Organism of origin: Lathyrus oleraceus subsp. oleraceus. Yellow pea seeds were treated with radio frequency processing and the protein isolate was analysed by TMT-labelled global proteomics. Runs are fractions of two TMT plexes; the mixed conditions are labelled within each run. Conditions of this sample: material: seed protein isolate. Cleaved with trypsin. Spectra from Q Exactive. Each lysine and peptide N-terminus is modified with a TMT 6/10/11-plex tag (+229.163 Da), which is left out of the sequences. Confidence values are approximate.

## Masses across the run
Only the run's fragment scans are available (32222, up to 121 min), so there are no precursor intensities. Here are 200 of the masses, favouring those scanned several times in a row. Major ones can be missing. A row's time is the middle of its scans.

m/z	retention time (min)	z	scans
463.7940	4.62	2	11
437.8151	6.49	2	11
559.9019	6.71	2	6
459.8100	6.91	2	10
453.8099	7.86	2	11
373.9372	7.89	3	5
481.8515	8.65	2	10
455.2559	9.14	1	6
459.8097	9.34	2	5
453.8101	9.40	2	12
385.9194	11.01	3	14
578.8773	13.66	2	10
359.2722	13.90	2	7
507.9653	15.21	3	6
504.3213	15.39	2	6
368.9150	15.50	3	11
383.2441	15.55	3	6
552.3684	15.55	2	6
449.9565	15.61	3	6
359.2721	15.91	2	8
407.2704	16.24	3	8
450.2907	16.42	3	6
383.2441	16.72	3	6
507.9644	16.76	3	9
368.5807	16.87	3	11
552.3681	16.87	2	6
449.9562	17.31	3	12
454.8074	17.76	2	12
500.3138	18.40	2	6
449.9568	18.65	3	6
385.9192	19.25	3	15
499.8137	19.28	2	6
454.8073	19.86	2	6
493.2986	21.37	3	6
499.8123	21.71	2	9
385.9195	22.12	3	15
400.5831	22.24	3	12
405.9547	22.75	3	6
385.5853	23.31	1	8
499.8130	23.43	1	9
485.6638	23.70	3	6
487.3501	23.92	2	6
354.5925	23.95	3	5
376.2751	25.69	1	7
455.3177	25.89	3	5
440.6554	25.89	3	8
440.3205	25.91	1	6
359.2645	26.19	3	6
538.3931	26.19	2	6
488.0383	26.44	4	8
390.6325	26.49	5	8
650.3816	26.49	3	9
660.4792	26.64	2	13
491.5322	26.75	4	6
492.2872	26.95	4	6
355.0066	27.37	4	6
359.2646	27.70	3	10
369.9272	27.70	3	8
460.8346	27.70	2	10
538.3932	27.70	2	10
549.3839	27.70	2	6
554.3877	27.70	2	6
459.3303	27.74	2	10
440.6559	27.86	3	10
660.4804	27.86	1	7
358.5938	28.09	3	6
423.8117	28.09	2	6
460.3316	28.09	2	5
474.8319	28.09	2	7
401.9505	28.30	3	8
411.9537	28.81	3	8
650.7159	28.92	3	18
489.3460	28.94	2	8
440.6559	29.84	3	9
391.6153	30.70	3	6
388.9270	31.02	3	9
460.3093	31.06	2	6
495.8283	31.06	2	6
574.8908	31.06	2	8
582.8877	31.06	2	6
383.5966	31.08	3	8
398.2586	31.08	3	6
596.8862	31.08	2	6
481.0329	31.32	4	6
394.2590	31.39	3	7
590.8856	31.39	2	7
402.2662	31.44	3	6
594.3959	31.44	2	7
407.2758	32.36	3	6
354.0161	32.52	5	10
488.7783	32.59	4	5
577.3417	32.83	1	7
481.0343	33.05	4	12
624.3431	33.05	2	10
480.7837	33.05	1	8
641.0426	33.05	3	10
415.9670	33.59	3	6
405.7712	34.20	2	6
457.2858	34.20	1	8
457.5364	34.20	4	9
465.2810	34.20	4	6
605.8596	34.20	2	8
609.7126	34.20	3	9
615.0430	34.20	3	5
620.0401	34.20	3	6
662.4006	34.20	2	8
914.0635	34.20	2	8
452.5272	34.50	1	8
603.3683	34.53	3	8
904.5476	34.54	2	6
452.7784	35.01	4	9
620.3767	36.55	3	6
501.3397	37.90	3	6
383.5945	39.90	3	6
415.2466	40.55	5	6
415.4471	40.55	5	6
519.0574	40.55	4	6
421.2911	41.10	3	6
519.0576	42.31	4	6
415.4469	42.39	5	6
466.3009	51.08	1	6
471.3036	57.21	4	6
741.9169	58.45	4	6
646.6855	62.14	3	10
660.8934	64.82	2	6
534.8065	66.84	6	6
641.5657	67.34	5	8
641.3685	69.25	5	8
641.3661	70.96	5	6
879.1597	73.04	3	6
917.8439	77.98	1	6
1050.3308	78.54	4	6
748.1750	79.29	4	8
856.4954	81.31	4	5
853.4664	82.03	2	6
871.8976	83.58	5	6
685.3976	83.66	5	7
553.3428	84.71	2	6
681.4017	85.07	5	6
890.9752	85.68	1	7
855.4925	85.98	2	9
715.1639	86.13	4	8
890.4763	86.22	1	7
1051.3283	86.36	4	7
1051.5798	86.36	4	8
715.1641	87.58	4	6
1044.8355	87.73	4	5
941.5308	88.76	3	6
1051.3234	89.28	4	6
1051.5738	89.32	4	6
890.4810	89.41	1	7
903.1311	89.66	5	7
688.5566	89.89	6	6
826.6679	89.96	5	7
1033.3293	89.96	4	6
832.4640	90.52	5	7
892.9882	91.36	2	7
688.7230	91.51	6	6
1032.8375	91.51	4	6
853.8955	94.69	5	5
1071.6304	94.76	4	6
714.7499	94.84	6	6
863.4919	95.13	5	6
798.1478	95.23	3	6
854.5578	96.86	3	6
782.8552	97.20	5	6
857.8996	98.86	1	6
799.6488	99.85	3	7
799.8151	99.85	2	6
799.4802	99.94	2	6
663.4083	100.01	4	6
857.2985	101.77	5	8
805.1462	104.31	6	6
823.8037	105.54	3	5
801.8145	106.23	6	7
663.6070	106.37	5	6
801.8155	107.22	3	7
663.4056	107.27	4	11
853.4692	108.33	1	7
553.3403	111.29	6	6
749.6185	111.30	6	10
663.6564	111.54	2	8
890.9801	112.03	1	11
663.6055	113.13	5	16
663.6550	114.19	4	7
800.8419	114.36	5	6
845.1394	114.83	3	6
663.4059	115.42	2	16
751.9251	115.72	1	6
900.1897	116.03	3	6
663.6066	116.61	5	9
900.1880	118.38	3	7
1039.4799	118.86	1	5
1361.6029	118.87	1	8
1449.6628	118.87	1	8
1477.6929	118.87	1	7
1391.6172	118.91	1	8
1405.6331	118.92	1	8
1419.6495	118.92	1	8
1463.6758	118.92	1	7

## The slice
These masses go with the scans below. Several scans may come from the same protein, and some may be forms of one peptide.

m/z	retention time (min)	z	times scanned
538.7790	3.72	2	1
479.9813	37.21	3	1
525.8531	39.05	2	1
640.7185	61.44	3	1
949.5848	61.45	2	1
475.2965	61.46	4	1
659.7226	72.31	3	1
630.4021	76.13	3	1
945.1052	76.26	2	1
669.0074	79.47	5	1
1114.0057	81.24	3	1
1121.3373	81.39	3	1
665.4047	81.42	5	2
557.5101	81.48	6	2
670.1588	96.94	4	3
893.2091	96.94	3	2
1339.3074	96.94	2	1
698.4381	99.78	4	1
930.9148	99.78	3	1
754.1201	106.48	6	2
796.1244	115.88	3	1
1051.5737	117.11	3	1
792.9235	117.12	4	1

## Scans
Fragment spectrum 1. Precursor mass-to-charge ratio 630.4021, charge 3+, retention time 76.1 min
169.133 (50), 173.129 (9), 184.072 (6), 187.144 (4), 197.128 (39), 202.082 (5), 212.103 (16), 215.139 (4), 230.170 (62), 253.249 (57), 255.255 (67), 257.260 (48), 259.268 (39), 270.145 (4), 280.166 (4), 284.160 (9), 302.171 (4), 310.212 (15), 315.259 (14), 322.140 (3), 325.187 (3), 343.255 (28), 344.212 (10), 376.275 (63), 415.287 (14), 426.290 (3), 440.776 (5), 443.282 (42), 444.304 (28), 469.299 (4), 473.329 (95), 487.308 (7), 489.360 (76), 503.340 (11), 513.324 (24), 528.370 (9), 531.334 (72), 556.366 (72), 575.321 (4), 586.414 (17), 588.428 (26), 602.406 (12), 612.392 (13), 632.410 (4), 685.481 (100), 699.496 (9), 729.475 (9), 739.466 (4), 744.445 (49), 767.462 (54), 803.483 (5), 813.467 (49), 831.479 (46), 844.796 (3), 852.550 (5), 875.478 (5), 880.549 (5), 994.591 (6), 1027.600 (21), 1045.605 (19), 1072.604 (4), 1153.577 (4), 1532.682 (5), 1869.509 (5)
Interpretation: GGVLPNINPVLLPK (0.99)
Protein: Histone H2A.1 (P25470)
Matched peaks: 473.329 is y2, 556.366 is b4, 376.275 is y1, 230.170 is cleaved tag, 767.462 is b6, 443.282 is b3, 586.414 is y3, 310.212 is internal VLP, 415.287 is a3, 344.212 is b2, 699.496 is y4, 528.370 is a4, 994.591 is b8, 880.549 is b7, 852.550 is a7, 739.466 is a6, 325.187 is internal LPN

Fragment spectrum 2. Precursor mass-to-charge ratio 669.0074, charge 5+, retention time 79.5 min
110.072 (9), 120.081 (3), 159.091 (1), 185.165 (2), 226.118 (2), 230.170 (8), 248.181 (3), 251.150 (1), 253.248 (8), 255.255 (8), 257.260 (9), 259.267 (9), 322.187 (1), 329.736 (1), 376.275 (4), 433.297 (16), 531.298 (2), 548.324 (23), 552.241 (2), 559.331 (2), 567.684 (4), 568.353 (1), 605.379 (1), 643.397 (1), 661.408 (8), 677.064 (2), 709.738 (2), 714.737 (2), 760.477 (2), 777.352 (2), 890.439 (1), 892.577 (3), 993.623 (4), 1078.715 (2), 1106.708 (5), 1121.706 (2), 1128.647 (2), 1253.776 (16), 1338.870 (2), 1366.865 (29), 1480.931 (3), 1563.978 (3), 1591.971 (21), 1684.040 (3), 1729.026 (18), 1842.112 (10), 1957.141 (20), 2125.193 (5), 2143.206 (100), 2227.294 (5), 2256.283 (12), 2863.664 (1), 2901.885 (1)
Interpretation: AKPHTIFLPQHIDADLILVVLN(deam)GK (0.99)
Protein: Convicilin (CVCA, P13915)
Matched peaks: 2143.206 is b15, 1366.865 is b8, 548.324 is y3, 1591.971 is b10, 1957.141 is b13, 1729.026 is b11, 1253.776 is b7, 433.297 is y2, 2256.283 is b16, 1842.112 is b12, 110.072 is immonium H, 230.170 is cleaved tag, 661.408 is y4, 2125.193 is b15-H2O, 1106.708 is b6, 993.623 is b5, 376.275 is y1, 1563.978 is a10, 892.577 is b4, 120.081 is immonium F, 226.118 is internal PQ, 1338.870 is a8, 1078.715 is a6, 1128.647 is b16 2+, 760.477 is y5, 531.298 is y3-NH3, 643.397 is y4-H2O, 329.736 is b2 2+, 251.150 is internal HI

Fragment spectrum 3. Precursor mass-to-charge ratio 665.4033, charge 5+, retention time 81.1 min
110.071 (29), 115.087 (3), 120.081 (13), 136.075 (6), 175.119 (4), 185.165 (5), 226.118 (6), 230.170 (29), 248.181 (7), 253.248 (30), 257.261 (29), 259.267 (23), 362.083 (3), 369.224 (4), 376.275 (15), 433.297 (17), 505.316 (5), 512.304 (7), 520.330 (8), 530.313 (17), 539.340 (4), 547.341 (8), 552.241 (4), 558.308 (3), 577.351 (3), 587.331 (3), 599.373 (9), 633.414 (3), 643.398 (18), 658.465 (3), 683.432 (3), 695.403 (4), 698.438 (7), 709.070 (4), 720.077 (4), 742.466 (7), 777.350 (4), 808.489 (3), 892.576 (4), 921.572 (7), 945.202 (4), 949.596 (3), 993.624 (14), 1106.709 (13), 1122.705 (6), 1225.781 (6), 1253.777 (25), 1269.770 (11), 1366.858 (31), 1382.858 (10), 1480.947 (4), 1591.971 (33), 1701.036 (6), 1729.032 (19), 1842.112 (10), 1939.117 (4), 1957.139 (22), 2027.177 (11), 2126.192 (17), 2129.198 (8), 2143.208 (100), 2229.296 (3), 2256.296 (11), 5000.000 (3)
Compared with scan 2, this peptide measures about 18.02 Da lighter. Shared peaks include that scan's b10, b11, b12, b13, b15, b16, y1 and y2. Shifted by that mass: that scan's y3 to 530.313, y4 to 643.398, y5 to 742.466.
Interpretation: AKPHTIFLPQHIDADLILVVLN(-nh3)GK (0.75)
Protein: Convicilin (CVCA, P13915), if the peptide is right
Matched peaks: 2143.208 is b15, 1591.971 is b10, 1366.858 is b8, 110.071 is immonium H, 230.170 is cleaved tag, 1253.777 is b7, 1957.139 is b13, 1729.032 is b11, 643.398 is y4, 530.313 is y3, 2126.192 is b15-NH3, 433.297 is y2, 376.275 is y1, 993.624 is b5, 1106.709 is b6, 120.081 is immonium F, 2256.296 is b16, 1842.112 is b12, 742.466 is y5, 512.304 is y3-H2O, 1701.036 is a11, 1225.781 is a7, 226.118 is internal PQ, 892.576 is b4, 1939.117 is b13-H2O, 658.465 is b2

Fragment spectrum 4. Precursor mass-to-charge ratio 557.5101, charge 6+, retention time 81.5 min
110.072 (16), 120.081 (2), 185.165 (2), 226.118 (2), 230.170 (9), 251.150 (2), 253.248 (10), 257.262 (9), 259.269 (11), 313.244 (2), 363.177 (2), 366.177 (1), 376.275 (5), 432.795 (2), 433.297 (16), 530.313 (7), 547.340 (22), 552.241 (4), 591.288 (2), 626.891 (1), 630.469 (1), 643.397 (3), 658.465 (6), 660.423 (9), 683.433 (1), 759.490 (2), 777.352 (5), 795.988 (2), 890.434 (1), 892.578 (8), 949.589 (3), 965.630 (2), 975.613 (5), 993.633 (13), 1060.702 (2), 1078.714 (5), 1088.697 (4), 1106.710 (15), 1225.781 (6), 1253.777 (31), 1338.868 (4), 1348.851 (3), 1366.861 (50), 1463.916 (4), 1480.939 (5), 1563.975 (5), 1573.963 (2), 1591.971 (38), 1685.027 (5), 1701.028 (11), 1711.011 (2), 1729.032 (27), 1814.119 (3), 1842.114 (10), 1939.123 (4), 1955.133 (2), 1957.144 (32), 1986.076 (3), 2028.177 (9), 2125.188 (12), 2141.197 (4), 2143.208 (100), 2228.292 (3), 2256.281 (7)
Compared with scan 2, this peptide measures about 0.98 Da lighter. Recurring here: that scan's b10, b11, b12, b13, b15, b16, y1 and y2. Moved by the same mass: that scan's y3 to 547.340, y4 to 660.423, y5 to 759.490.
Interpretation: AKPHTIFLPQHIDADLILVVLNGK (0.99)
Protein: Convicilin (CVCA, P13915)
Matched peaks: 2143.208 is b15, 1366.861 is b8, 1591.971 is b10, 1957.144 is b13, 1253.777 is b7, 1729.032 is b11, 547.340 is y3, 110.072 is immonium H, 433.297 is y2, 1106.710 is b6, 993.633 is b5, 2125.188 is b15-H2O, 1701.028 is a11, 1842.114 is b12, 230.170 is cleaved tag, 660.423 is y4, 2028.177 is b14, 892.578 is b4, 530.313 is y3-NH3, 2256.281 is b16, 1225.781 is a7, 658.465 is b2, 975.613 is b5-H2O, 1078.714 is a6, 1563.975 is a10, 376.275 is y1, 1338.868 is a8, 1463.916 is b9, 1939.123 is b13-H2O, 1088.697 is b6-H2O, 643.397 is y4-NH3, 1814.119 is a12, 2228.292 is a16, 1348.851 is b8-H2O, 226.118 is internal PQ, 965.630 is a5, 120.081 is immonium F, 759.490 is y5, 1573.963 is b10-H2O, 1711.011 is b11-H2O, 251.150 is internal HI, 363.177 is internal PQH, 591.288 is internal PQHID, 366.177 is internal HID, 683.433 is y11-H2O 2+, 630.469 is a2

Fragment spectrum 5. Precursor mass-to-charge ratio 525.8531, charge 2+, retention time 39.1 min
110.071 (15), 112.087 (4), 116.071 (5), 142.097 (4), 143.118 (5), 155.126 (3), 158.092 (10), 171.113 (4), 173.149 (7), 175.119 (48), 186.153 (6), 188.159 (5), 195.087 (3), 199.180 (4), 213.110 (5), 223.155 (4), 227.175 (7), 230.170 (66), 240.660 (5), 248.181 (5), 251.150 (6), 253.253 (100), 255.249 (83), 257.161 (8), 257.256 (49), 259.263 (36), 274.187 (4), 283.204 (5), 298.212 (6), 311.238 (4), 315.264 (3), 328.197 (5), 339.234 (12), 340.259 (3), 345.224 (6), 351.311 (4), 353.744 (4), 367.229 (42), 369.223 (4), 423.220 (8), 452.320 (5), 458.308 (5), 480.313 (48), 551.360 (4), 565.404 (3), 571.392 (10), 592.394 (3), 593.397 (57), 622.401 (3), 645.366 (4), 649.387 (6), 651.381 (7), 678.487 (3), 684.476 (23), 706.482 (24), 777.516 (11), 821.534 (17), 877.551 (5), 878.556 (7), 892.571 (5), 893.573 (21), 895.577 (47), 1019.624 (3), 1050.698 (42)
Interpretation: HLLLAVR (0.99)
Protein: Histone H2A.1 (P25470)
Matched peaks: 230.170 is cleaved tag, 593.397 is b3, 480.313 is b2, 175.119 is y1, 1050.698 is parent, 367.229 is b1, 706.482 is b4, 684.476 is y6, 110.071 is immonium H, 339.234 is a1, 777.516 is b5, 158.092 is y1-NH3, 571.392 is y5, 257.161 is y2-NH3, 345.224 is y3, 298.212 is internal LLA, 458.308 is y4, 452.320 is a2, 328.197 is y3-NH3, 353.744 is b4 2+, 274.187 is y2, 112.087 is immonium R-NH3, 340.259 is internal LLL, 565.404 is a3, 678.487 is a4

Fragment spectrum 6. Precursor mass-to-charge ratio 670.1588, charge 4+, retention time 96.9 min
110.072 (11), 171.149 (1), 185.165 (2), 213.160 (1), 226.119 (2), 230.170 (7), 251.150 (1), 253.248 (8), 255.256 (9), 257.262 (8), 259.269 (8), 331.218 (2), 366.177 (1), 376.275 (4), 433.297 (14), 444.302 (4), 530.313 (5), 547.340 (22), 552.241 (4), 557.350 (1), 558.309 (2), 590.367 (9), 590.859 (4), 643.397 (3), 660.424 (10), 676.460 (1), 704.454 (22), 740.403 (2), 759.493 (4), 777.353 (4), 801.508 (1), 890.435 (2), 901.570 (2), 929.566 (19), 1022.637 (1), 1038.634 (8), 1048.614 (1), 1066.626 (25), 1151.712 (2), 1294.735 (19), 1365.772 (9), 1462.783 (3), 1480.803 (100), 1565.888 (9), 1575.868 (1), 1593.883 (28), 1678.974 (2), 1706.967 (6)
Relative to scan 4, this peptide measures about 662.41 Da lighter. Shared peaks include scan 4's y1, y2, y3, y4 and y5. Shifted by that mass: scan 4's b5 to 331.218 (b1 here), b6 to 444.302 (b2 here), b8 to 704.454 (b4 here), b9 to 801.508 (b5 here), b10 to 929.566 (b6 here).
Interpretation: TIFLPQHIDADLILVVLNGK (0.99)
Protein: Convicilin (CVCA, P13915)
Matched peaks: 1480.803 is b11, 1593.883 is b12, 1066.626 is b7, 704.454 is b4, 547.340 is y3, 929.566 is b6, 1294.735 is b9, 433.297 is y2, 110.072 is immonium H, 660.424 is y4, 1565.888 is a12, 1365.772 is b10, 1038.634 is a7, 230.170 is cleaved tag, 1706.967 is b13, 530.313 is y3-NH3, 759.493 is y5, 376.275 is y1, 444.302 is b2, 643.397 is y4-NH3, 1462.783 is b11-H2O, 185.165 is internal LV-CO, 901.570 is a6, 1678.974 is a13, 226.119 is internal PQ, 331.218 is b1, 213.160 is internal LV, 676.460 is a4, 801.508 is b5, 251.150 is internal HI, 1048.614 is b7-H2O, 366.177 is internal HID, 1575.868 is b12-H2O

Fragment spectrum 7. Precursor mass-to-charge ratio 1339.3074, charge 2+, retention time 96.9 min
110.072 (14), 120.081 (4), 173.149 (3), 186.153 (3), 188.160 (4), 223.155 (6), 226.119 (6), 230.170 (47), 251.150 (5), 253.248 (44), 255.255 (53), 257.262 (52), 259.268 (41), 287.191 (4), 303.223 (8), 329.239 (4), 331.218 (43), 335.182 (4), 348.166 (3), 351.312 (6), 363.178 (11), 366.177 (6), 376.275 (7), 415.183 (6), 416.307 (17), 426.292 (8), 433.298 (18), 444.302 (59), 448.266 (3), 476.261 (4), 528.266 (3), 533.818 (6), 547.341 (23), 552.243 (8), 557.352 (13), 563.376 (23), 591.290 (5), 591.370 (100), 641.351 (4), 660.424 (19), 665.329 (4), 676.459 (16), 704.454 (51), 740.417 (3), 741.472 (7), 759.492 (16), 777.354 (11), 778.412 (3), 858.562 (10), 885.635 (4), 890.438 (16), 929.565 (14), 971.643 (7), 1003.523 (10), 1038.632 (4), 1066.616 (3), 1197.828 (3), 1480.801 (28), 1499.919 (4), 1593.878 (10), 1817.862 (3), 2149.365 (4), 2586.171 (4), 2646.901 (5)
Same neutral mass as scan 6, at another charge and at about the same time. Shared peaks include scan 6's b7, b11, b12, y1, y2, y3, y4 and y5.
Interpretation: TIFLPQHIDADLILVVLNGK (0.99)
Protein: Convicilin (CVCA, P13915)
Matched peaks: 591.370 is b3, 444.302 is b2, 704.454 is b4, 230.170 is cleaved tag, 331.218 is b1, 1480.801 is b11, 547.341 is y3, 563.376 is a3, 660.424 is y4, 433.298 is y2, 416.307 is a2, 759.492 is y5, 676.459 is a4, 110.072 is immonium H, 929.565 is b6, 363.178 is internal PQH, 858.562 is y6, 1593.878 is b12, 303.223 is a1, 426.292 is b2-H2O, 376.275 is y1, 971.643 is y7, 366.177 is internal HID, 226.119 is internal PQ, 415.183 is internal IDAD, 223.155 is internal HI-CO, 251.150 is internal HI, 591.290 is internal PQHID, 1038.632 is a7, 476.261 is internal LPQH, 120.081 is immonium F, 1066.616 is b7

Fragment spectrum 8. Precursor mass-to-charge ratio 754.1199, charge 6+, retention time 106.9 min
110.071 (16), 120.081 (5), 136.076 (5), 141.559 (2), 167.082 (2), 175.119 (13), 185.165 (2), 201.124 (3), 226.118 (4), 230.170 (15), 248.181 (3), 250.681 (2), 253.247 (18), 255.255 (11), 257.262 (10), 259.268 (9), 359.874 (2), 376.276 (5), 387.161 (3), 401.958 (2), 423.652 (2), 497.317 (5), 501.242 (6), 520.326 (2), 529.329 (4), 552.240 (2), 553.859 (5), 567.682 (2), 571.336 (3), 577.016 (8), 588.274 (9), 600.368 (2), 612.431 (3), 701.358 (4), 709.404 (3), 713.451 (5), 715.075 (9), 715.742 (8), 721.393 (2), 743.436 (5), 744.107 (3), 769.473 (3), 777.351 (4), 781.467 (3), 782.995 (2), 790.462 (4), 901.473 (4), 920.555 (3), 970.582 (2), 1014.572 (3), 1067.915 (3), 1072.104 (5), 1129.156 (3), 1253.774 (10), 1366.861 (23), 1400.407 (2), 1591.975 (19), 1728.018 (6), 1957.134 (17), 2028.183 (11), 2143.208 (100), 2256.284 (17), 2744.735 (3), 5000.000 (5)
Against scan 4, this peptide measures about 1179.66 Da heavier. Shared peaks include scan 4's b7, b8, b10, b13, b14, b15 and b16.
Interpretation: AKPHTIFLPQHIDADLILVVLNGKAILTVLSPNDR (0.99)
Protein: Convicilin (CVCA, P13915)
Matched peaks: 2143.208 is b15, 1366.861 is b8, 1591.975 is b10, 1957.134 is b13, 2256.284 is b16, 110.071 is immonium H, 230.170 is cleaved tag, 175.119 is y1, 2028.183 is b14, 1253.774 is b7, 715.075 is b15 3+, 588.274 is y5, 577.016 is b11 3+, 501.242 is y4, 120.081 is immonium F, 1072.104 is b15 2+, 497.317 is b5 2+, 553.859 is b6 2+, 701.358 is y6, 529.329 is internal NGK, 790.462 is b17 3+, 226.118 is internal PQ, 901.473 is y8, 709.404 is internal PHTIFL, 201.124 is internal TV, 387.161 is y3-NH3, 920.555 is y15 2+, 769.473 is y12-H2O 2+, 600.368 is internal NGKA

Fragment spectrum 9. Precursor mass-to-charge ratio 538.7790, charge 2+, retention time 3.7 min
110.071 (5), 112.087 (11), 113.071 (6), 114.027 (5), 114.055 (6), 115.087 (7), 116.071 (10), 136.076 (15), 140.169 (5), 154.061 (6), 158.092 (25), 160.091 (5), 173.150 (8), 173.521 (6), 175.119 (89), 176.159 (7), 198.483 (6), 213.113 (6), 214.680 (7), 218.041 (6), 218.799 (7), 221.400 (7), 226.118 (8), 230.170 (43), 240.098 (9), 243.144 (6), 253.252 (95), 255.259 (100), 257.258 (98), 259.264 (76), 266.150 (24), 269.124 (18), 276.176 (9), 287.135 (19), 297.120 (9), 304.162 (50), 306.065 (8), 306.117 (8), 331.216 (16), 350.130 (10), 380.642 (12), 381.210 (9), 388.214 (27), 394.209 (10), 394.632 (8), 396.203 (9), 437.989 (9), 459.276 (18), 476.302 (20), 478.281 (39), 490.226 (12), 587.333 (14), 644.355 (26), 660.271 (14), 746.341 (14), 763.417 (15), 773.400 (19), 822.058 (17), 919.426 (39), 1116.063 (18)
Interpretation: TQQGEER (0.99)
Protein: Convicilin (CVCA, P13915)
Matched peaks: 175.119 is y1, 304.162 is y2, 230.170 is cleaved tag, 644.355 is b4, 158.092 is y1-NH3, 287.135 is y2-NH3, 773.400 is b5, 459.276 is b2, 331.216 is b1, 587.333 is b3, 746.341 is y6, 490.226 is y4, 112.087 is immonium R-NH3

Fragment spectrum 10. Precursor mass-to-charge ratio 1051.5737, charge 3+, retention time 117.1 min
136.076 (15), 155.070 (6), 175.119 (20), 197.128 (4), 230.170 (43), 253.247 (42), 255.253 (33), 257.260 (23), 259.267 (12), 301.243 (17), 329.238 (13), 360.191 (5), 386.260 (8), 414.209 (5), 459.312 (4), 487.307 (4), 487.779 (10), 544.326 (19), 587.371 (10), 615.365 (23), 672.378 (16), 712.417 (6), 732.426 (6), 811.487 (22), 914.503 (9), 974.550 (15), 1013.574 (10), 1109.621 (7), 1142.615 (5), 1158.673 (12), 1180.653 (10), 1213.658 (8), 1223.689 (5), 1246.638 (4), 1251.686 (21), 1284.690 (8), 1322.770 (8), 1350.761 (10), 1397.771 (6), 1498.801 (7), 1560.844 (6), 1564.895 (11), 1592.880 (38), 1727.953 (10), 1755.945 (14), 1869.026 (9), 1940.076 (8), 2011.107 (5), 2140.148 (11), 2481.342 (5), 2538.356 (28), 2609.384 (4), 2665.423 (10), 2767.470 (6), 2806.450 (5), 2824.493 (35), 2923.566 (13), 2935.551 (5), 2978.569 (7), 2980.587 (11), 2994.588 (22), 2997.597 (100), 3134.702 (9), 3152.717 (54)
Interpretation: no peptide assigned

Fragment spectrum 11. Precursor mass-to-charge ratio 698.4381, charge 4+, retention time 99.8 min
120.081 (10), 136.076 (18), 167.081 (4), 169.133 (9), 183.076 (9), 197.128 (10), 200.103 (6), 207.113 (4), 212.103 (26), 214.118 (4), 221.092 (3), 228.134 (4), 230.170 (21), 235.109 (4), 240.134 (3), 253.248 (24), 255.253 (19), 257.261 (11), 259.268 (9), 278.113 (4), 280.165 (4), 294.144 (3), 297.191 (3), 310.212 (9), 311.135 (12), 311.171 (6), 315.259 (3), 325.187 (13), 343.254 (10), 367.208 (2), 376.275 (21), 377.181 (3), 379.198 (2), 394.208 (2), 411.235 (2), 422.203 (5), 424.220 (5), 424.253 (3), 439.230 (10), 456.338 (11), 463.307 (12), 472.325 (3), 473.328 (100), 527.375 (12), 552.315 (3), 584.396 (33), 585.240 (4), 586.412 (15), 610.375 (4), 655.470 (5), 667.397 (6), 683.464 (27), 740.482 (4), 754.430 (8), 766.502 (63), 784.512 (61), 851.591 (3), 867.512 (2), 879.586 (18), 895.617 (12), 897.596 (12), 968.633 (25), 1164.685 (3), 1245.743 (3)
Compared with scan 1, the neutral mass is about 901.54 Da heavier. The peaks in common include that scan's y1, y2 and y3. Moved by the same mass: scan 1's b2 to 1245.743 (b11 here).
Interpretation: LLAGVTIAYGGVLPNINPVLLPK (0.99)
Protein: Histone H2A.1 (P25470)
Matched peaks: 473.328 is y2, 766.502 is b6-H2O, 784.512 is b6, 584.396 is b4, 683.464 is b5, 212.103 is internal PN, 968.633 is b8, 230.170 is cleaved tag, 376.275 is y1, 136.076 is immonium Y, 879.586 is b7-H2O, 586.412 is y3, 325.187 is internal LPN, 895.617 is y6, 897.596 is b7, 527.375 is b3, 456.338 is b2, 439.230 is internal PNIN, 197.128 is internal PV, 343.254 is b1, 310.212 is internal VLP, 169.133 is internal PV-CO, 311.171 is internal NPV, 655.470 is a5, 235.109 is internal AY, 278.113 is internal YGG, 207.113 is internal AY-CO, 228.134 is internal NI, 214.118 is internal GGV, 424.253 is internal VLPN, 1245.743 is b11, 315.259 is a1, 221.092 is internal YG, 377.181 is internal YGGV

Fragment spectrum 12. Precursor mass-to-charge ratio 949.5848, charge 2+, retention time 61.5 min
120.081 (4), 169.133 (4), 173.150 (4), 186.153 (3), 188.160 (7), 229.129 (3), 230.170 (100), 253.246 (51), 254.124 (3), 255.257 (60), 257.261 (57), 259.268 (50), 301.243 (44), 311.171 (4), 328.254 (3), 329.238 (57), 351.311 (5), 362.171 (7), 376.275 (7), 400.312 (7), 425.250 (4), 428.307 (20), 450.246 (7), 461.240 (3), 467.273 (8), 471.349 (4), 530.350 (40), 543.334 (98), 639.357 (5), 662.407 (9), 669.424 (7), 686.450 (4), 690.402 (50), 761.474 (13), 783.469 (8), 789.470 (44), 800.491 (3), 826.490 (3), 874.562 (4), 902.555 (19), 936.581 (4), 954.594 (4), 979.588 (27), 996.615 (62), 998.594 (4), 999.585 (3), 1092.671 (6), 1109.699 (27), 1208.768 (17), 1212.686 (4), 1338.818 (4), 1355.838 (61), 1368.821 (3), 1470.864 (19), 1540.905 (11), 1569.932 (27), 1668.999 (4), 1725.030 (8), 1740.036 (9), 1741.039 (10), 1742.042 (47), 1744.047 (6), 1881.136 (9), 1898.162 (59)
Interpretation: VVDFVIPVNRPGK (0.99)
Protein: Convicilin (CVCA, P13915)
Matched peaks: 230.170 is cleaved tag, 543.334 is b3, 996.615 is y7, 1355.838 is y10, 1898.162 is parent, 329.238 is b1, 690.402 is b4, 789.470 is b5, 301.243 is a1, 530.350 is y3, 1569.932 is y12, 979.588 is y7-NH3, 1109.699 is y8, 428.307 is b2, 1470.864 is y11, 902.555 is b6, 1208.768 is y9, 761.474 is a5, 662.407 is a4, 467.273 is internal PVNR, 783.469 is y5-NH3, 362.171 is internal VDF, 669.424 is y4-NH3, 376.275 is y1, 400.312 is a2, 1092.671 is y8-NH3, 1338.818 is y10-NH3, 311.171 is internal PVN, 874.562 is a6, 686.450 is y4, 120.081 is immonium F, 800.491 is y5, 1368.821 is b10, 461.240 is internal VDFV

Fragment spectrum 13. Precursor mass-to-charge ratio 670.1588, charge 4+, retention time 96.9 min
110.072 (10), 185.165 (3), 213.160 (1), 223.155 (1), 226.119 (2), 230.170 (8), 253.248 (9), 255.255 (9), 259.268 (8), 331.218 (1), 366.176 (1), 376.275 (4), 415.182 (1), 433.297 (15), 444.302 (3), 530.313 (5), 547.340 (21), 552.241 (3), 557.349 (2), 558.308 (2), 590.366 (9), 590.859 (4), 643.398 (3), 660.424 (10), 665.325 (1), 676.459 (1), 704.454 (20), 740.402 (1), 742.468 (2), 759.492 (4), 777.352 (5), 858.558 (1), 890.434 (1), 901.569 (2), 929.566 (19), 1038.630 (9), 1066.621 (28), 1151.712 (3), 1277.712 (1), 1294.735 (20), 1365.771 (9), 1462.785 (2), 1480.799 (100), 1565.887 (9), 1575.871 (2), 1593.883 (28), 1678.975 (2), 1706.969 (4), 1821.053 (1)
The same precursor as scan 6 and at about the same time. The peaks in common include that scan's b11, b12, b13, y1, y2, y3, y4 and y5.
Interpretation: TIFLPQHIDADLILVVLNGK (0.99)
Protein: Convicilin (CVCA, P13915)
Matched peaks: 1480.799 is b11, 1066.621 is b7, 1593.883 is b12, 547.340 is y3, 704.454 is b4, 1294.735 is b9, 929.566 is b6, 433.297 is y2, 110.072 is immonium H, 660.424 is y4, 1365.771 is b10, 1038.630 is a7, 1565.887 is a12, 230.170 is cleaved tag, 530.313 is y3-NH3, 1706.969 is b13, 376.275 is y1, 759.492 is y5, 643.398 is y4-NH3, 444.302 is b2, 185.165 is internal LV-CO, 1462.785 is b11-H2O, 226.119 is internal PQ, 901.569 is a6, 1678.975 is a13, 1575.871 is b12-H2O, 742.468 is y5-NH3, 331.218 is b1, 415.182 is internal IDAD, 213.160 is internal LV, 1277.712 is b9-NH3, 858.558 is y6, 676.459 is a4, 366.176 is internal HID

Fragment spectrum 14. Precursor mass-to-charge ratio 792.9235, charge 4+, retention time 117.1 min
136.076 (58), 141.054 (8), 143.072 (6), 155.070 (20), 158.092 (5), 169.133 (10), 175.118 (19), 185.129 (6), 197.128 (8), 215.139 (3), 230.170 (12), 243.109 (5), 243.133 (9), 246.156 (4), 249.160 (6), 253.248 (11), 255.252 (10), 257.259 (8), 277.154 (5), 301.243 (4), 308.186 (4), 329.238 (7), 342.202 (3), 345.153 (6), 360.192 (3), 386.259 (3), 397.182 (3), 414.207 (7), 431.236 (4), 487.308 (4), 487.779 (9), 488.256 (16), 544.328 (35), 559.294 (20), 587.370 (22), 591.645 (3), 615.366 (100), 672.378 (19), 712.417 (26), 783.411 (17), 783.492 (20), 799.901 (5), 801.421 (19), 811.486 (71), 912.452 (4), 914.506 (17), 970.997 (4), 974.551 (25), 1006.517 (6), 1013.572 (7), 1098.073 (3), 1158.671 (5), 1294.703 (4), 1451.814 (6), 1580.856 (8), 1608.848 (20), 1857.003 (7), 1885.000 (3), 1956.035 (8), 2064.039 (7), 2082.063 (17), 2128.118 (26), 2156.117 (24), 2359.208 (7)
Interpretation: VGTGAPVYLAAVLEYLAAEVLELAGNAAR plus a calcium ion in place of two protons (+37.947 Da), site not determined (0.90)
Protein: Histone H2A.1 (P25470)
Matched peaks: 615.366 is b5, 811.486 is b7, 136.076 is immonium Y, 544.328 is b4, 2128.118 is a19, 712.417 is b6, 974.551 is b8, 2156.117 is b19, 587.370 is a5, 559.294 is y6, 1608.848 is b14, 783.492 is a7, 175.118 is y1, 801.421 is y8, 672.378 is y7, 914.506 is y9, 2082.063 is y20, 783.411 is y8-H2O, 488.256 is y5, 230.170 is cleaved tag, 169.133 is internal PV-CO, 243.133 is internal LE, 1956.035 is b17, 197.128 is internal PV, 1580.856 is a14, 2064.039 is y20-H2O, 1013.572 is y10, 329.238 is b1, 1857.003 is a16, 414.207 is y4-NH3, 185.129 is internal LA, 249.160 is internal YL-CO, 243.109 is internal AGN, 277.154 is internal YL, 158.092 is y1-NH3, 1158.671 is b10, 487.308 is b3, 301.243 is a1, 246.156 is y2, 431.236 is y4, 912.452 is y17-NH3 2+, 1098.073 is y21 2+, 342.202 is internal EVL, 360.192 is internal PVY, 1885.000 is b16, 386.259 is b2, 215.139 is internal LE-CO

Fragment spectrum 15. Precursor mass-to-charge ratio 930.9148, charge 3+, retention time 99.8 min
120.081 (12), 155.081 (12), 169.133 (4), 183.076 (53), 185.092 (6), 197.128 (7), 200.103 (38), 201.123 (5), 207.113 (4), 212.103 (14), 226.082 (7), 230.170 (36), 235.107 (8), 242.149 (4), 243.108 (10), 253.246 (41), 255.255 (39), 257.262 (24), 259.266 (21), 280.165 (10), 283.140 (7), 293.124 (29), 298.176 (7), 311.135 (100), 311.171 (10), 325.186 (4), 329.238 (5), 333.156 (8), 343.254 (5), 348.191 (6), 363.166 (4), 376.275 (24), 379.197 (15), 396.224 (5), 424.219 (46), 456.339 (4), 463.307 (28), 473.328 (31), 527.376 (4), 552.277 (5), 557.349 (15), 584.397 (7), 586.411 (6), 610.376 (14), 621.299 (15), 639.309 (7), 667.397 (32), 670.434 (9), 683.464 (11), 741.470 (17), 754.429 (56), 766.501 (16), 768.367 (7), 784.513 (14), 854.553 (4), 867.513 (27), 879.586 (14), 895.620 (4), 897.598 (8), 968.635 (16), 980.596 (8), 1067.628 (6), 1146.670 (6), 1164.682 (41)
Same neutral mass as scan 11, at another charge and at about the same time. Shared peaks include scan 11's b5, b6, b7, b8, y1, y2, y3 and y6.
Interpretation: LLAGVTIAYGGVLPNINPVLLPK (0.99)
Protein: Histone H2A.1 (P25470)
Matched peaks: 230.170 is cleaved tag, 473.328 is y2, 376.275 is y1, 766.501 is b6-H2O, 968.635 is b8, 784.513 is b6, 879.586 is b7-H2O, 683.464 is b5, 897.598 is b7, 584.397 is b4, 586.411 is y3, 343.254 is b1, 895.620 is y6, 456.339 is b2, 527.376 is b3

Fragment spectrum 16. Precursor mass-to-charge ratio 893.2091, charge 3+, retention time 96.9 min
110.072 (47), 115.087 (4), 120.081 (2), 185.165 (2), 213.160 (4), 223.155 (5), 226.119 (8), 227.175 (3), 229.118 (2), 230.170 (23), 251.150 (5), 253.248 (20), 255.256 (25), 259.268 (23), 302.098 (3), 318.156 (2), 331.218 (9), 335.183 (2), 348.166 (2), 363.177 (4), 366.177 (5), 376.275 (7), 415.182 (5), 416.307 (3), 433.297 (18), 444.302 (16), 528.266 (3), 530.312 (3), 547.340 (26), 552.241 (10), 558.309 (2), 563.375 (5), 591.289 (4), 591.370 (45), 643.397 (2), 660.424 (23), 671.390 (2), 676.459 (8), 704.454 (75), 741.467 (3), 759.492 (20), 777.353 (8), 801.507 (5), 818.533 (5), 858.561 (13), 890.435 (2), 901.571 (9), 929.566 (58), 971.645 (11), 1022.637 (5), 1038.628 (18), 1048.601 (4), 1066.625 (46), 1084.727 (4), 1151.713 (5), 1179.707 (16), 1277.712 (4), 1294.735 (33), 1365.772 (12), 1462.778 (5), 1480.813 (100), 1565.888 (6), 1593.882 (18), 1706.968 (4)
Same neutral mass as scan 6, at another charge and at about the same time. Shared peaks include that scan's b10, b12, b13, y1, y2, y3, y4 and y5.
Interpretation: TIFLPQHIDADLILVVLNGK (0.99)
Protein: Convicilin (CVCA, P13915)
Matched peaks: 704.454 is b4, 929.566 is b6, 110.072 is immonium H, 1066.625 is b7, 591.370 is b3, 1294.735 is b9, 547.340 is y3, 660.424 is y4, 230.170 is cleaved tag, 759.492 is y5, 1038.628 is a7, 433.297 is y2, 1593.882 is b12, 1179.707 is b8, 444.302 is b2, 858.561 is y6, 1365.772 is b10, 971.645 is y7, 331.218 is b1, 901.571 is a6, 226.119 is internal PQ, 676.459 is a4, 376.275 is y1, 1565.888 is a12, 801.507 is b5, 1462.778 is b11-H2O, 223.155 is internal HI-CO, 366.177 is internal HID, 563.375 is a3, 415.182 is internal IDAD, 251.150 is internal HI, 1151.713 is a8, 363.177 is internal PQH, 1706.968 is b13, 1084.727 is y8, 591.289 is internal PQHID, 1277.712 is b9-NH3, 213.160 is internal LV, 302.098 is internal DAD, 416.307 is a2, 530.312 is y3-NH3, 227.175 is internal LI, 185.165 is internal LV-CO, 229.118 is internal ID, 643.397 is y4-NH3, 120.081 is immonium F

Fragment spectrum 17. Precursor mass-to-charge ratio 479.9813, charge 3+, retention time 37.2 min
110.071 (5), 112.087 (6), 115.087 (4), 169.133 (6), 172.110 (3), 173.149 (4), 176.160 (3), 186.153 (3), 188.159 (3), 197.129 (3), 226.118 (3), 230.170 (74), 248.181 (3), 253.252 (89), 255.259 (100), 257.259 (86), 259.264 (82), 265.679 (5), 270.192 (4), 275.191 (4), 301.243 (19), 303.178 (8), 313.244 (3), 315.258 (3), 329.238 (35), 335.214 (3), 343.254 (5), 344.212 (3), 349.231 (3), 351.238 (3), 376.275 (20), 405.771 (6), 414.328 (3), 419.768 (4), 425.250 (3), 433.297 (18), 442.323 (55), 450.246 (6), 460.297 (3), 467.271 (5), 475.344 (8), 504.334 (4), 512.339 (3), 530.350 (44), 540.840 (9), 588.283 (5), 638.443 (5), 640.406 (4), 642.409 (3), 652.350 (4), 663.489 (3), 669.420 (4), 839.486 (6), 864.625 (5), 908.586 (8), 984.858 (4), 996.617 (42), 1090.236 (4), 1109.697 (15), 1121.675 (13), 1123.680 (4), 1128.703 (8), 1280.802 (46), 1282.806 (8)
Against scan 12, the neutral mass is about 460.23 Da lighter. The peaks in common include scan 12's b1, y1, y3, y7 and y8. Shifted by that mass: that scan's b6 to 442.323 (b2 here), b10 to 908.586 (b6 here).
Interpretation: VIPVNRPGK (0.99)
Protein: Convicilin (CVCA, P13915)
Matched peaks: 230.170 is cleaved tag, 442.323 is b2, 530.350 is y3, 996.617 is y7, 329.238 is b1, 376.275 is y1, 301.243 is a1, 433.297 is y2, 1109.697 is y8, 908.586 is b6, 112.087 is immonium R-NH3, 265.679 is y3 2+, 638.443 is b4, 467.271 is internal PVNR, 669.420 is y4-NH3, 414.328 is a2, 335.214 is y4-NH3 2+, 512.339 is y3-H2O

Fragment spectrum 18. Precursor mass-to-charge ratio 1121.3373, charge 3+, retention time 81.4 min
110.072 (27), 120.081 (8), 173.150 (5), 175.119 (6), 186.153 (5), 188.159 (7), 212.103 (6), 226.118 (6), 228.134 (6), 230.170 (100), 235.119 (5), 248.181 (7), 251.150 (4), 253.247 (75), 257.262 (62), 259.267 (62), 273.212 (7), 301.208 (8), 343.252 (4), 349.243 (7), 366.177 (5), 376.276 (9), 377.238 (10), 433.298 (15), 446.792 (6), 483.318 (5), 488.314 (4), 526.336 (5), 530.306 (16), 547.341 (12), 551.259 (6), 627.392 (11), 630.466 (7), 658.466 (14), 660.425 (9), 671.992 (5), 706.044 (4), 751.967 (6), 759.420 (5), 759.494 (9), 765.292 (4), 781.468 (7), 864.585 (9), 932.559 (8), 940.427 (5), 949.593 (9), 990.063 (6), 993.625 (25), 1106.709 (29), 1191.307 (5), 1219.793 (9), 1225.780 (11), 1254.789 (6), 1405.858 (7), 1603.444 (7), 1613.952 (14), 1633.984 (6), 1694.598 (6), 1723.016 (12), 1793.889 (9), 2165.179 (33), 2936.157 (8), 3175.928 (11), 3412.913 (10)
Relative to scan 4, the neutral mass is about 21.97 Da heavier. Recurring here: that scan's b2, b5, b6, y1, y2, y3, y4 and y5. Moved by the same mass: scan 4's b15 to 2165.179.
Interpretation: AKPHTIFLPQHIDADLILVVLNGK plus a sodium ion in place of a proton (+21.982 Da), site not determined (0.90)
Protein: Convicilin (CVCA, P13915)
Matched peaks: 230.170 is cleaved tag, 2165.179 is b15, 1106.709 is b6, 110.072 is immonium H, 993.625 is b5, 433.298 is y2, 658.466 is b2, 547.341 is y3, 627.392 is b7 2+, 376.276 is y1, 660.425 is y4, 759.494 is y5, 120.081 is immonium F, 301.208 is b1, 273.212 is a1, 630.466 is a2, 990.063 is b13 2+, 1633.984 is y13, 446.792 is b4 2+, 488.314 is b5-H2O 2+

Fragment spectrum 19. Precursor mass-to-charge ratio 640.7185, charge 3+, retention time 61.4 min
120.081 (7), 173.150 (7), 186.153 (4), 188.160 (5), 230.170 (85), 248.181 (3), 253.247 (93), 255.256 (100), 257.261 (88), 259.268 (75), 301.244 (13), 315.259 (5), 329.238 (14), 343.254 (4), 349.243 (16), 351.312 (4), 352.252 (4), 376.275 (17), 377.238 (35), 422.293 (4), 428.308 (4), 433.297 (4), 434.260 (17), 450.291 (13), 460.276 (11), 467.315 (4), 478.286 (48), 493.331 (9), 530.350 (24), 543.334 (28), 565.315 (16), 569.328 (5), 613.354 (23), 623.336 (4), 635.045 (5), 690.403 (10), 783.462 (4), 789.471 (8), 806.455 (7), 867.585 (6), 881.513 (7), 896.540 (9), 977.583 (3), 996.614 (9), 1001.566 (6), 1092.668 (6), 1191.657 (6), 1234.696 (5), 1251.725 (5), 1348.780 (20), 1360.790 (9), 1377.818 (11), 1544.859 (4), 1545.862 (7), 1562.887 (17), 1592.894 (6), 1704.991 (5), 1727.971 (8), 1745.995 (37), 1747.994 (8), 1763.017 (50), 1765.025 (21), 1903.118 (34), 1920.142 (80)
Interpretation: not identified

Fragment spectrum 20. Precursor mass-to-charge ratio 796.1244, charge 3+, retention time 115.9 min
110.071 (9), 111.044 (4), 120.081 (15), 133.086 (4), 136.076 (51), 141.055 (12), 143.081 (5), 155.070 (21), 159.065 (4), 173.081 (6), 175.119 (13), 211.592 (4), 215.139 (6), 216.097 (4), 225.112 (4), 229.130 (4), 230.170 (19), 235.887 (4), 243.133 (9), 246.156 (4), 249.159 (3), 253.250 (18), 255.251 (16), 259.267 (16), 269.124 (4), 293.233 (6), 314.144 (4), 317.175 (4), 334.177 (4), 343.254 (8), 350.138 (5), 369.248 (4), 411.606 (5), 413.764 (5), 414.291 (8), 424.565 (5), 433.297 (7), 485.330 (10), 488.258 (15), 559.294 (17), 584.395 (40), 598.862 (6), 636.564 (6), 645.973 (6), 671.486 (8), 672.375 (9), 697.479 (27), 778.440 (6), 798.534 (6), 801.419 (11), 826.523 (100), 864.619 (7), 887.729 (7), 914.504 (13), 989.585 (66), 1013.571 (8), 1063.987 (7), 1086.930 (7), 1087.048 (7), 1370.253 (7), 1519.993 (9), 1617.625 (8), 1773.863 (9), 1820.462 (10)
Compared with scan 14, the neutral mass is about 782.31 Da lighter. Shared peaks include that scan's y1, y2, y5, y6, y7, y8, y9 and y10. Moved by the same mass: that scan's b14 to 826.523 (b6 here).
Interpretation: LAAVLEYLAAEVLELAGNAAR (0.99)
Protein: Histone H2A.1 (P25470)
Matched peaks: 826.523 is b6, 989.585 is b7, 136.076 is immonium Y, 584.395 is b4, 697.479 is b5, 230.170 is cleaved tag, 559.294 is y6, 488.258 is y5, 175.119 is y1, 914.504 is y9, 801.419 is y8, 485.330 is b3, 243.133 is internal LE, 672.375 is y7, 414.291 is b2, 343.254 is b1, 1013.571 is y10, 215.139 is internal LE-CO, 143.081 is internal AA, 246.156 is y2, 229.130 is y2-NH3, 314.144 is internal AGNA

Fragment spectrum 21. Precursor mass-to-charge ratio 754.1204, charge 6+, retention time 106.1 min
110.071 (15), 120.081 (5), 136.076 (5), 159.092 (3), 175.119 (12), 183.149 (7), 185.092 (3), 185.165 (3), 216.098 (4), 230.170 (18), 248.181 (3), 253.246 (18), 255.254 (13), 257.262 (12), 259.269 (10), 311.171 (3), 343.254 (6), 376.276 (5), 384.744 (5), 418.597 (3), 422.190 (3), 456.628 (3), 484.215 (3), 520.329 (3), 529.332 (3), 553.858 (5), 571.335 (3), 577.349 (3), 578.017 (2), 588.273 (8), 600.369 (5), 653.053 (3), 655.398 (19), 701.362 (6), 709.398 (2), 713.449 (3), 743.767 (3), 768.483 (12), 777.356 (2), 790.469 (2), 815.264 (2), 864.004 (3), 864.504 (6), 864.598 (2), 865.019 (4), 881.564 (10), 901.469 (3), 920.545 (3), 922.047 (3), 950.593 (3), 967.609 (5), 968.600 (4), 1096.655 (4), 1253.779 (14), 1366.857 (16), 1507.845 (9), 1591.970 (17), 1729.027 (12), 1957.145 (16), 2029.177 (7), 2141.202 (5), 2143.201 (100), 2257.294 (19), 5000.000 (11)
Same precursor as scan 8. The peaks in common include scan 8's b13, b15, b17 3+, y1, y5, y6, y8 and y15 2+.
Interpretation: AKPHTIFLPQHIDADLILVVLNGKAILTVLSPNDR (0.90)
Protein: Convicilin (CVCA, P13915)
Matched peaks: 2143.201 is b15, 230.170 is cleaved tag, 1591.970 is b10, 1366.857 is b8, 1957.145 is b13, 110.071 is immonium H, 1253.779 is b7, 175.119 is y1, 1729.027 is b11, 588.273 is y5, 701.362 is y6, 864.504 is y14 2+ isotope, 120.081 is immonium F, 553.858 is b6 2+, 600.369 is internal NGKA, 865.019 is b11 2+, 901.469 is y8, 529.332 is internal NGK, 920.545 is y15 2+, 418.597 is b7 3+, 185.092 is internal SP, 484.215 is y4-NH3, 864.004 is y14 2+, 653.053 is b13 3+, 709.398 is internal PHTIFL, 790.469 is b17 3+

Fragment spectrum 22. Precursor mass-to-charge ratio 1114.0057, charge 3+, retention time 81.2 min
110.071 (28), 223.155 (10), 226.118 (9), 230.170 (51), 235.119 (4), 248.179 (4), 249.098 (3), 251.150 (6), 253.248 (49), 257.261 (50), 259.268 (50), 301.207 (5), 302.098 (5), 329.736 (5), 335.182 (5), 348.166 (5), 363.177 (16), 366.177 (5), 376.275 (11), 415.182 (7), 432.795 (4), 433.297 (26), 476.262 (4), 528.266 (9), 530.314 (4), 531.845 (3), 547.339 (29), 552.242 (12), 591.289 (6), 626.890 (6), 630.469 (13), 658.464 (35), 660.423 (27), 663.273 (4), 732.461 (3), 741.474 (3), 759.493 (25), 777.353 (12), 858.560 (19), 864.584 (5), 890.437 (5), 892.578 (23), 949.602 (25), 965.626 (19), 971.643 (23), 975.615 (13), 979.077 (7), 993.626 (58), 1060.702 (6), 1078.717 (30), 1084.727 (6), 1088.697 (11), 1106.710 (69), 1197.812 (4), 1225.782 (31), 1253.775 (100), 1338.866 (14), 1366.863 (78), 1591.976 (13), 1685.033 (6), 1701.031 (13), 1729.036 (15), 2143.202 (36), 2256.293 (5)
Same neutral mass as scan 4, in a different charge state and at about the same time. The peaks in common include scan 4's b11, b15, b16, y1, y2, y3, y4 and y5.
Interpretation: AKPHTIFLPQHIDADLILVVLNGK (0.99)
Protein: Convicilin (CVCA, P13915)
Matched peaks: 1253.775 is b7, 1366.863 is b8, 1106.710 is b6, 993.626 is b5, 230.170 is cleaved tag, 2143.202 is b15, 658.464 is b2, 1225.782 is a7, 1078.717 is a6, 547.339 is y3, 110.071 is immonium H, 660.423 is y4, 433.297 is y2, 759.493 is y5, 892.578 is b4, 971.643 is y7, 858.560 is y6, 965.626 is a5, 363.177 is internal PQH, 1729.036 is b11, 1338.866 is a8, 630.469 is a2, 1591.976 is b10, 1701.031 is a11, 975.615 is b5-H2O, 376.275 is y1, 1088.697 is b6-H2O, 223.155 is internal HI-CO, 226.118 is internal PQ, 415.182 is internal IDAD, 979.077 is b13 2+, 591.289 is internal PQHID, 251.150 is internal HI, 1084.727 is y8, 302.098 is internal DAD, 2256.293 is b16, 366.177 is internal HID, 301.207 is b1, 329.736 is b2 2+, 864.584 is a4, 530.314 is y3-NH3, 235.119 is internal PH, 476.262 is internal LPQH, 1197.812 is y9, 732.461 is b9 2+

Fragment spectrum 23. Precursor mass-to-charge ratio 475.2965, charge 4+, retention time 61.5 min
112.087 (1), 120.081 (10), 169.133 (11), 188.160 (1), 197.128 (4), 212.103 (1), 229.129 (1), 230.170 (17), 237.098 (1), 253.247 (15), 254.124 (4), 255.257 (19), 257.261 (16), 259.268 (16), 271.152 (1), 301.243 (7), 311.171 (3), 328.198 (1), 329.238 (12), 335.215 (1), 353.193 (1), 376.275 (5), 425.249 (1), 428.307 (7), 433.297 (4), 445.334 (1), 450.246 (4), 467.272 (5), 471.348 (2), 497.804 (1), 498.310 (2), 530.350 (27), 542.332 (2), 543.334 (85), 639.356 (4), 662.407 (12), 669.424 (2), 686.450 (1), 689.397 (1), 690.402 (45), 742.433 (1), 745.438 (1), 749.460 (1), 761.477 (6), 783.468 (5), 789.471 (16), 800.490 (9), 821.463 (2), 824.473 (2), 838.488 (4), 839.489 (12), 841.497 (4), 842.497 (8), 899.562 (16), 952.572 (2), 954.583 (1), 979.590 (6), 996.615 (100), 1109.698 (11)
Same neutral mass as scan 12, in a different charge state and at about the same time. Shared peaks include scan 12's b4, b5, y1, y3, y4, y5, y7 and y8.
Interpretation: VVDFVIPVNRPGK (0.99)
Protein: Convicilin (CVCA, P13915)
Matched peaks: 996.615 is y7, 543.334 is b3, 690.402 is b4, 530.350 is y3, 230.170 is cleaved tag, 789.471 is b5, 899.562 is y6, 662.407 is a4, 329.238 is b1, 169.133 is internal PV-CO, 1109.698 is y8, 120.081 is immonium F, 800.490 is y5, 301.243 is a1, 428.307 is b2, 979.590 is y7-NH3, 761.477 is a5, 467.272 is internal PVNR, 376.275 is y1, 783.468 is y5-NH3, 197.128 is internal PV, 433.297 is y2, 311.171 is internal PVN, 669.424 is y4-NH3, 686.450 is y4, 112.087 is immonium R-NH3, 271.152 is internal NR, 335.215 is y4-NH3 2+

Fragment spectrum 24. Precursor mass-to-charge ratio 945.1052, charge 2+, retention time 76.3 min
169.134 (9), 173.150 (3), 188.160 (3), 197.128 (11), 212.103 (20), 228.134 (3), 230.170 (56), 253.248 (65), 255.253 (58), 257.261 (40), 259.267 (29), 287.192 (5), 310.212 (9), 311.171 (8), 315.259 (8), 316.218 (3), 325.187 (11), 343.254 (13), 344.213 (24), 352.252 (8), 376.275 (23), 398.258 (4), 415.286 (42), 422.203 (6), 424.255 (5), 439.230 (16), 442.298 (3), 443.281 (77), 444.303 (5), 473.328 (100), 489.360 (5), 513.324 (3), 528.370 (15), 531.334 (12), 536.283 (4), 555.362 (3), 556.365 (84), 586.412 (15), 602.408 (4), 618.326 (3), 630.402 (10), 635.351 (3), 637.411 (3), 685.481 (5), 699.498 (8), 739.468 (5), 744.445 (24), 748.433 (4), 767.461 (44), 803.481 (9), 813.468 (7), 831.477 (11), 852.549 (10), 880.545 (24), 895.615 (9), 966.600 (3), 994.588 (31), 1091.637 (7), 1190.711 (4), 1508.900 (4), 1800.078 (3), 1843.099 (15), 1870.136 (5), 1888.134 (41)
Same neutral mass as scan 1, at another charge and at about the same time. The peaks in common include that scan's b4, b6, b7, b8, y1, y2, y3 and y4.
Interpretation: GGVLPNINPVLLPK (0.99)
Protein: Histone H2A.1 (P25470)
Matched peaks: 473.328 is y2, 556.365 is b4, 443.281 is b3, 230.170 is cleaved tag, 767.461 is b6, 415.286 is a3, 994.588 is b8, 880.545 is b7, 344.213 is b2, 376.275 is y1, 212.103 is internal PN, 439.230 is internal PNIN, 528.370 is a4, 586.412 is y3, 197.128 is internal PV, 325.187 is internal LPN, 852.549 is a7, 895.615 is y6, 310.212 is internal VLP, 169.134 is internal PV-CO, 311.171 is internal NPV, 699.498 is y4, 1091.637 is b9, 739.468 is a6, 424.255 is internal VLPN, 287.192 is b1, 1190.711 is b10, 536.283 is internal PNINP, 316.218 is a2, 228.134 is internal NI, 635.351 is internal PNINPV

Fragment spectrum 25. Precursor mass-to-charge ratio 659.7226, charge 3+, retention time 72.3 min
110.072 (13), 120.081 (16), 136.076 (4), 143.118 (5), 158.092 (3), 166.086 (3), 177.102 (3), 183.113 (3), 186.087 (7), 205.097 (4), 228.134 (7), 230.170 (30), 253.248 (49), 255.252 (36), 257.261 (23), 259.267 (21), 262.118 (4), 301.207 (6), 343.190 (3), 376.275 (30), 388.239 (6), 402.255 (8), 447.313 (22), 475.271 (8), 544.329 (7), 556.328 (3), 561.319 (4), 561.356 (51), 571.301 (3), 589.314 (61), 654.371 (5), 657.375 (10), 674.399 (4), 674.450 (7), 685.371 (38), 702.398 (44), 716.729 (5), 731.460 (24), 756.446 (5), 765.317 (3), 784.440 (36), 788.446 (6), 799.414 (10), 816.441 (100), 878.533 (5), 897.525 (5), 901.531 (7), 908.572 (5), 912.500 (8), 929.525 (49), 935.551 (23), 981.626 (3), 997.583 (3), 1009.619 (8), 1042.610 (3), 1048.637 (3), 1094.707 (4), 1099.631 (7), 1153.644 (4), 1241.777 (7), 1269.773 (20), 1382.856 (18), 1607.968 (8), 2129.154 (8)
Interpretation: ASSNLNLLGFGINAK (0.99)
Protein: Convicilin (CVCA, P13915)
Matched peaks: 816.441 is b6, 589.314 is b4, 561.356 is y3, 929.525 is b7, 702.398 is b5, 685.371 is b5-NH3, 230.170 is cleaved tag, 376.275 is y1, 731.460 is y5, 935.551 is y7, 447.313 is y2, 120.081 is immonium F, 799.414 is b6-NH3, 912.500 is b7-NH3, 475.271 is b3, 228.134 is internal NL, 901.531 is a7, 544.329 is y3-NH3, 1099.631 is b9, 186.087 is internal NA, 788.446 is a6, 301.207 is b1, 388.239 is b2, 878.533 is y6, 674.399 is a5, 561.319 is a4, 262.118 is internal GFG, 205.097 is internal GF, 158.092 is internal NA-CO, 1048.637 is y8, 177.102 is internal GF-CO, 571.301 is b4-H2O, 1042.610 is b8

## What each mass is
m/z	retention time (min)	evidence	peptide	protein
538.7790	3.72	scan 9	TQQGEER	CVCA
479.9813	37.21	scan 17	VIPVNRPGK	CVCA
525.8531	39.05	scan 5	HLLLAVR	Histone H2A.1 (P25470)
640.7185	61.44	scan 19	unassigned	-
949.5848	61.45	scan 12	VVDFVIPVNRPGK	CVCA
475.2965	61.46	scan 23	VVDFVIPVNRPGK	CVCA
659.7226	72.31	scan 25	ASSNLNLLGFGINAK	CVCA
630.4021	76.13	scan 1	GGVLPNINPVLLPK	Histone H2A.1 (P25470)
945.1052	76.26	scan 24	GGVLPNINPVLLPK	Histone H2A.1 (P25470)
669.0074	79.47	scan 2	AKPHTIFLPQHIDADLILVVLN(deam)GK	CVCA
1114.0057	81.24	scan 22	AKPHTIFLPQHIDADLILVVLNGK	CVCA
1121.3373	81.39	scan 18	AKPHTIFLPQHIDADLILVVLNGK with a sodium ion in place of a proton (+21.982 Da); the site is not settled	CVCA
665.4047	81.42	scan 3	AKPHTIFLPQHIDADLILVVLN(-nh3)GK (uncertain)	CVCA, if the peptide is right
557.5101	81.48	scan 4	AKPHTIFLPQHIDADLILVVLNGK	CVCA
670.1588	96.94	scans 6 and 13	TIFLPQHIDADLILVVLNGK	CVCA
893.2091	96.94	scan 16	TIFLPQHIDADLILVVLNGK	CVCA
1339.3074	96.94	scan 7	TIFLPQHIDADLILVVLNGK	CVCA
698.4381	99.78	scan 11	LLAGVTIAYGGVLPNINPVLLPK	Histone H2A.1 (P25470)
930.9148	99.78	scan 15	LLAGVTIAYGGVLPNINPVLLPK	Histone H2A.1 (P25470)
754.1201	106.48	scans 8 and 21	AKPHTIFLPQHIDADLILVVLNGKAILTVLSPNDR	CVCA
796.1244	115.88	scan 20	LAAVLEYLAAEVLELAGNAAR	Histone H2A.1 (P25470)
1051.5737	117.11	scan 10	unassigned	-
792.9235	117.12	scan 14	VGTGAPVYLAAVLEYLAAEVLELAGNAAR + a calcium ion in place of two protons (+37.947 Da) (site open)	Histone H2A.1 (P25470)

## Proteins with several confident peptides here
- Scans 1, 5, 11, 14, 15, 20 and 24: 5 peptides of Histone H2A.1 (P25470). These scans cover residues 52-80, 91-97 and 105-127 of its 150 residues.
- Scans 2, 4, 6, 7, 8, 9, 12, 13, 16, 17, 18, 21, 22, 23 and 25: 7 peptides of Convicilin (CVCA, P13915). These scans cover residues 199-233, 265-277, 331-337 and 484-498 of its 571 residues. Scan 3 may belong here too.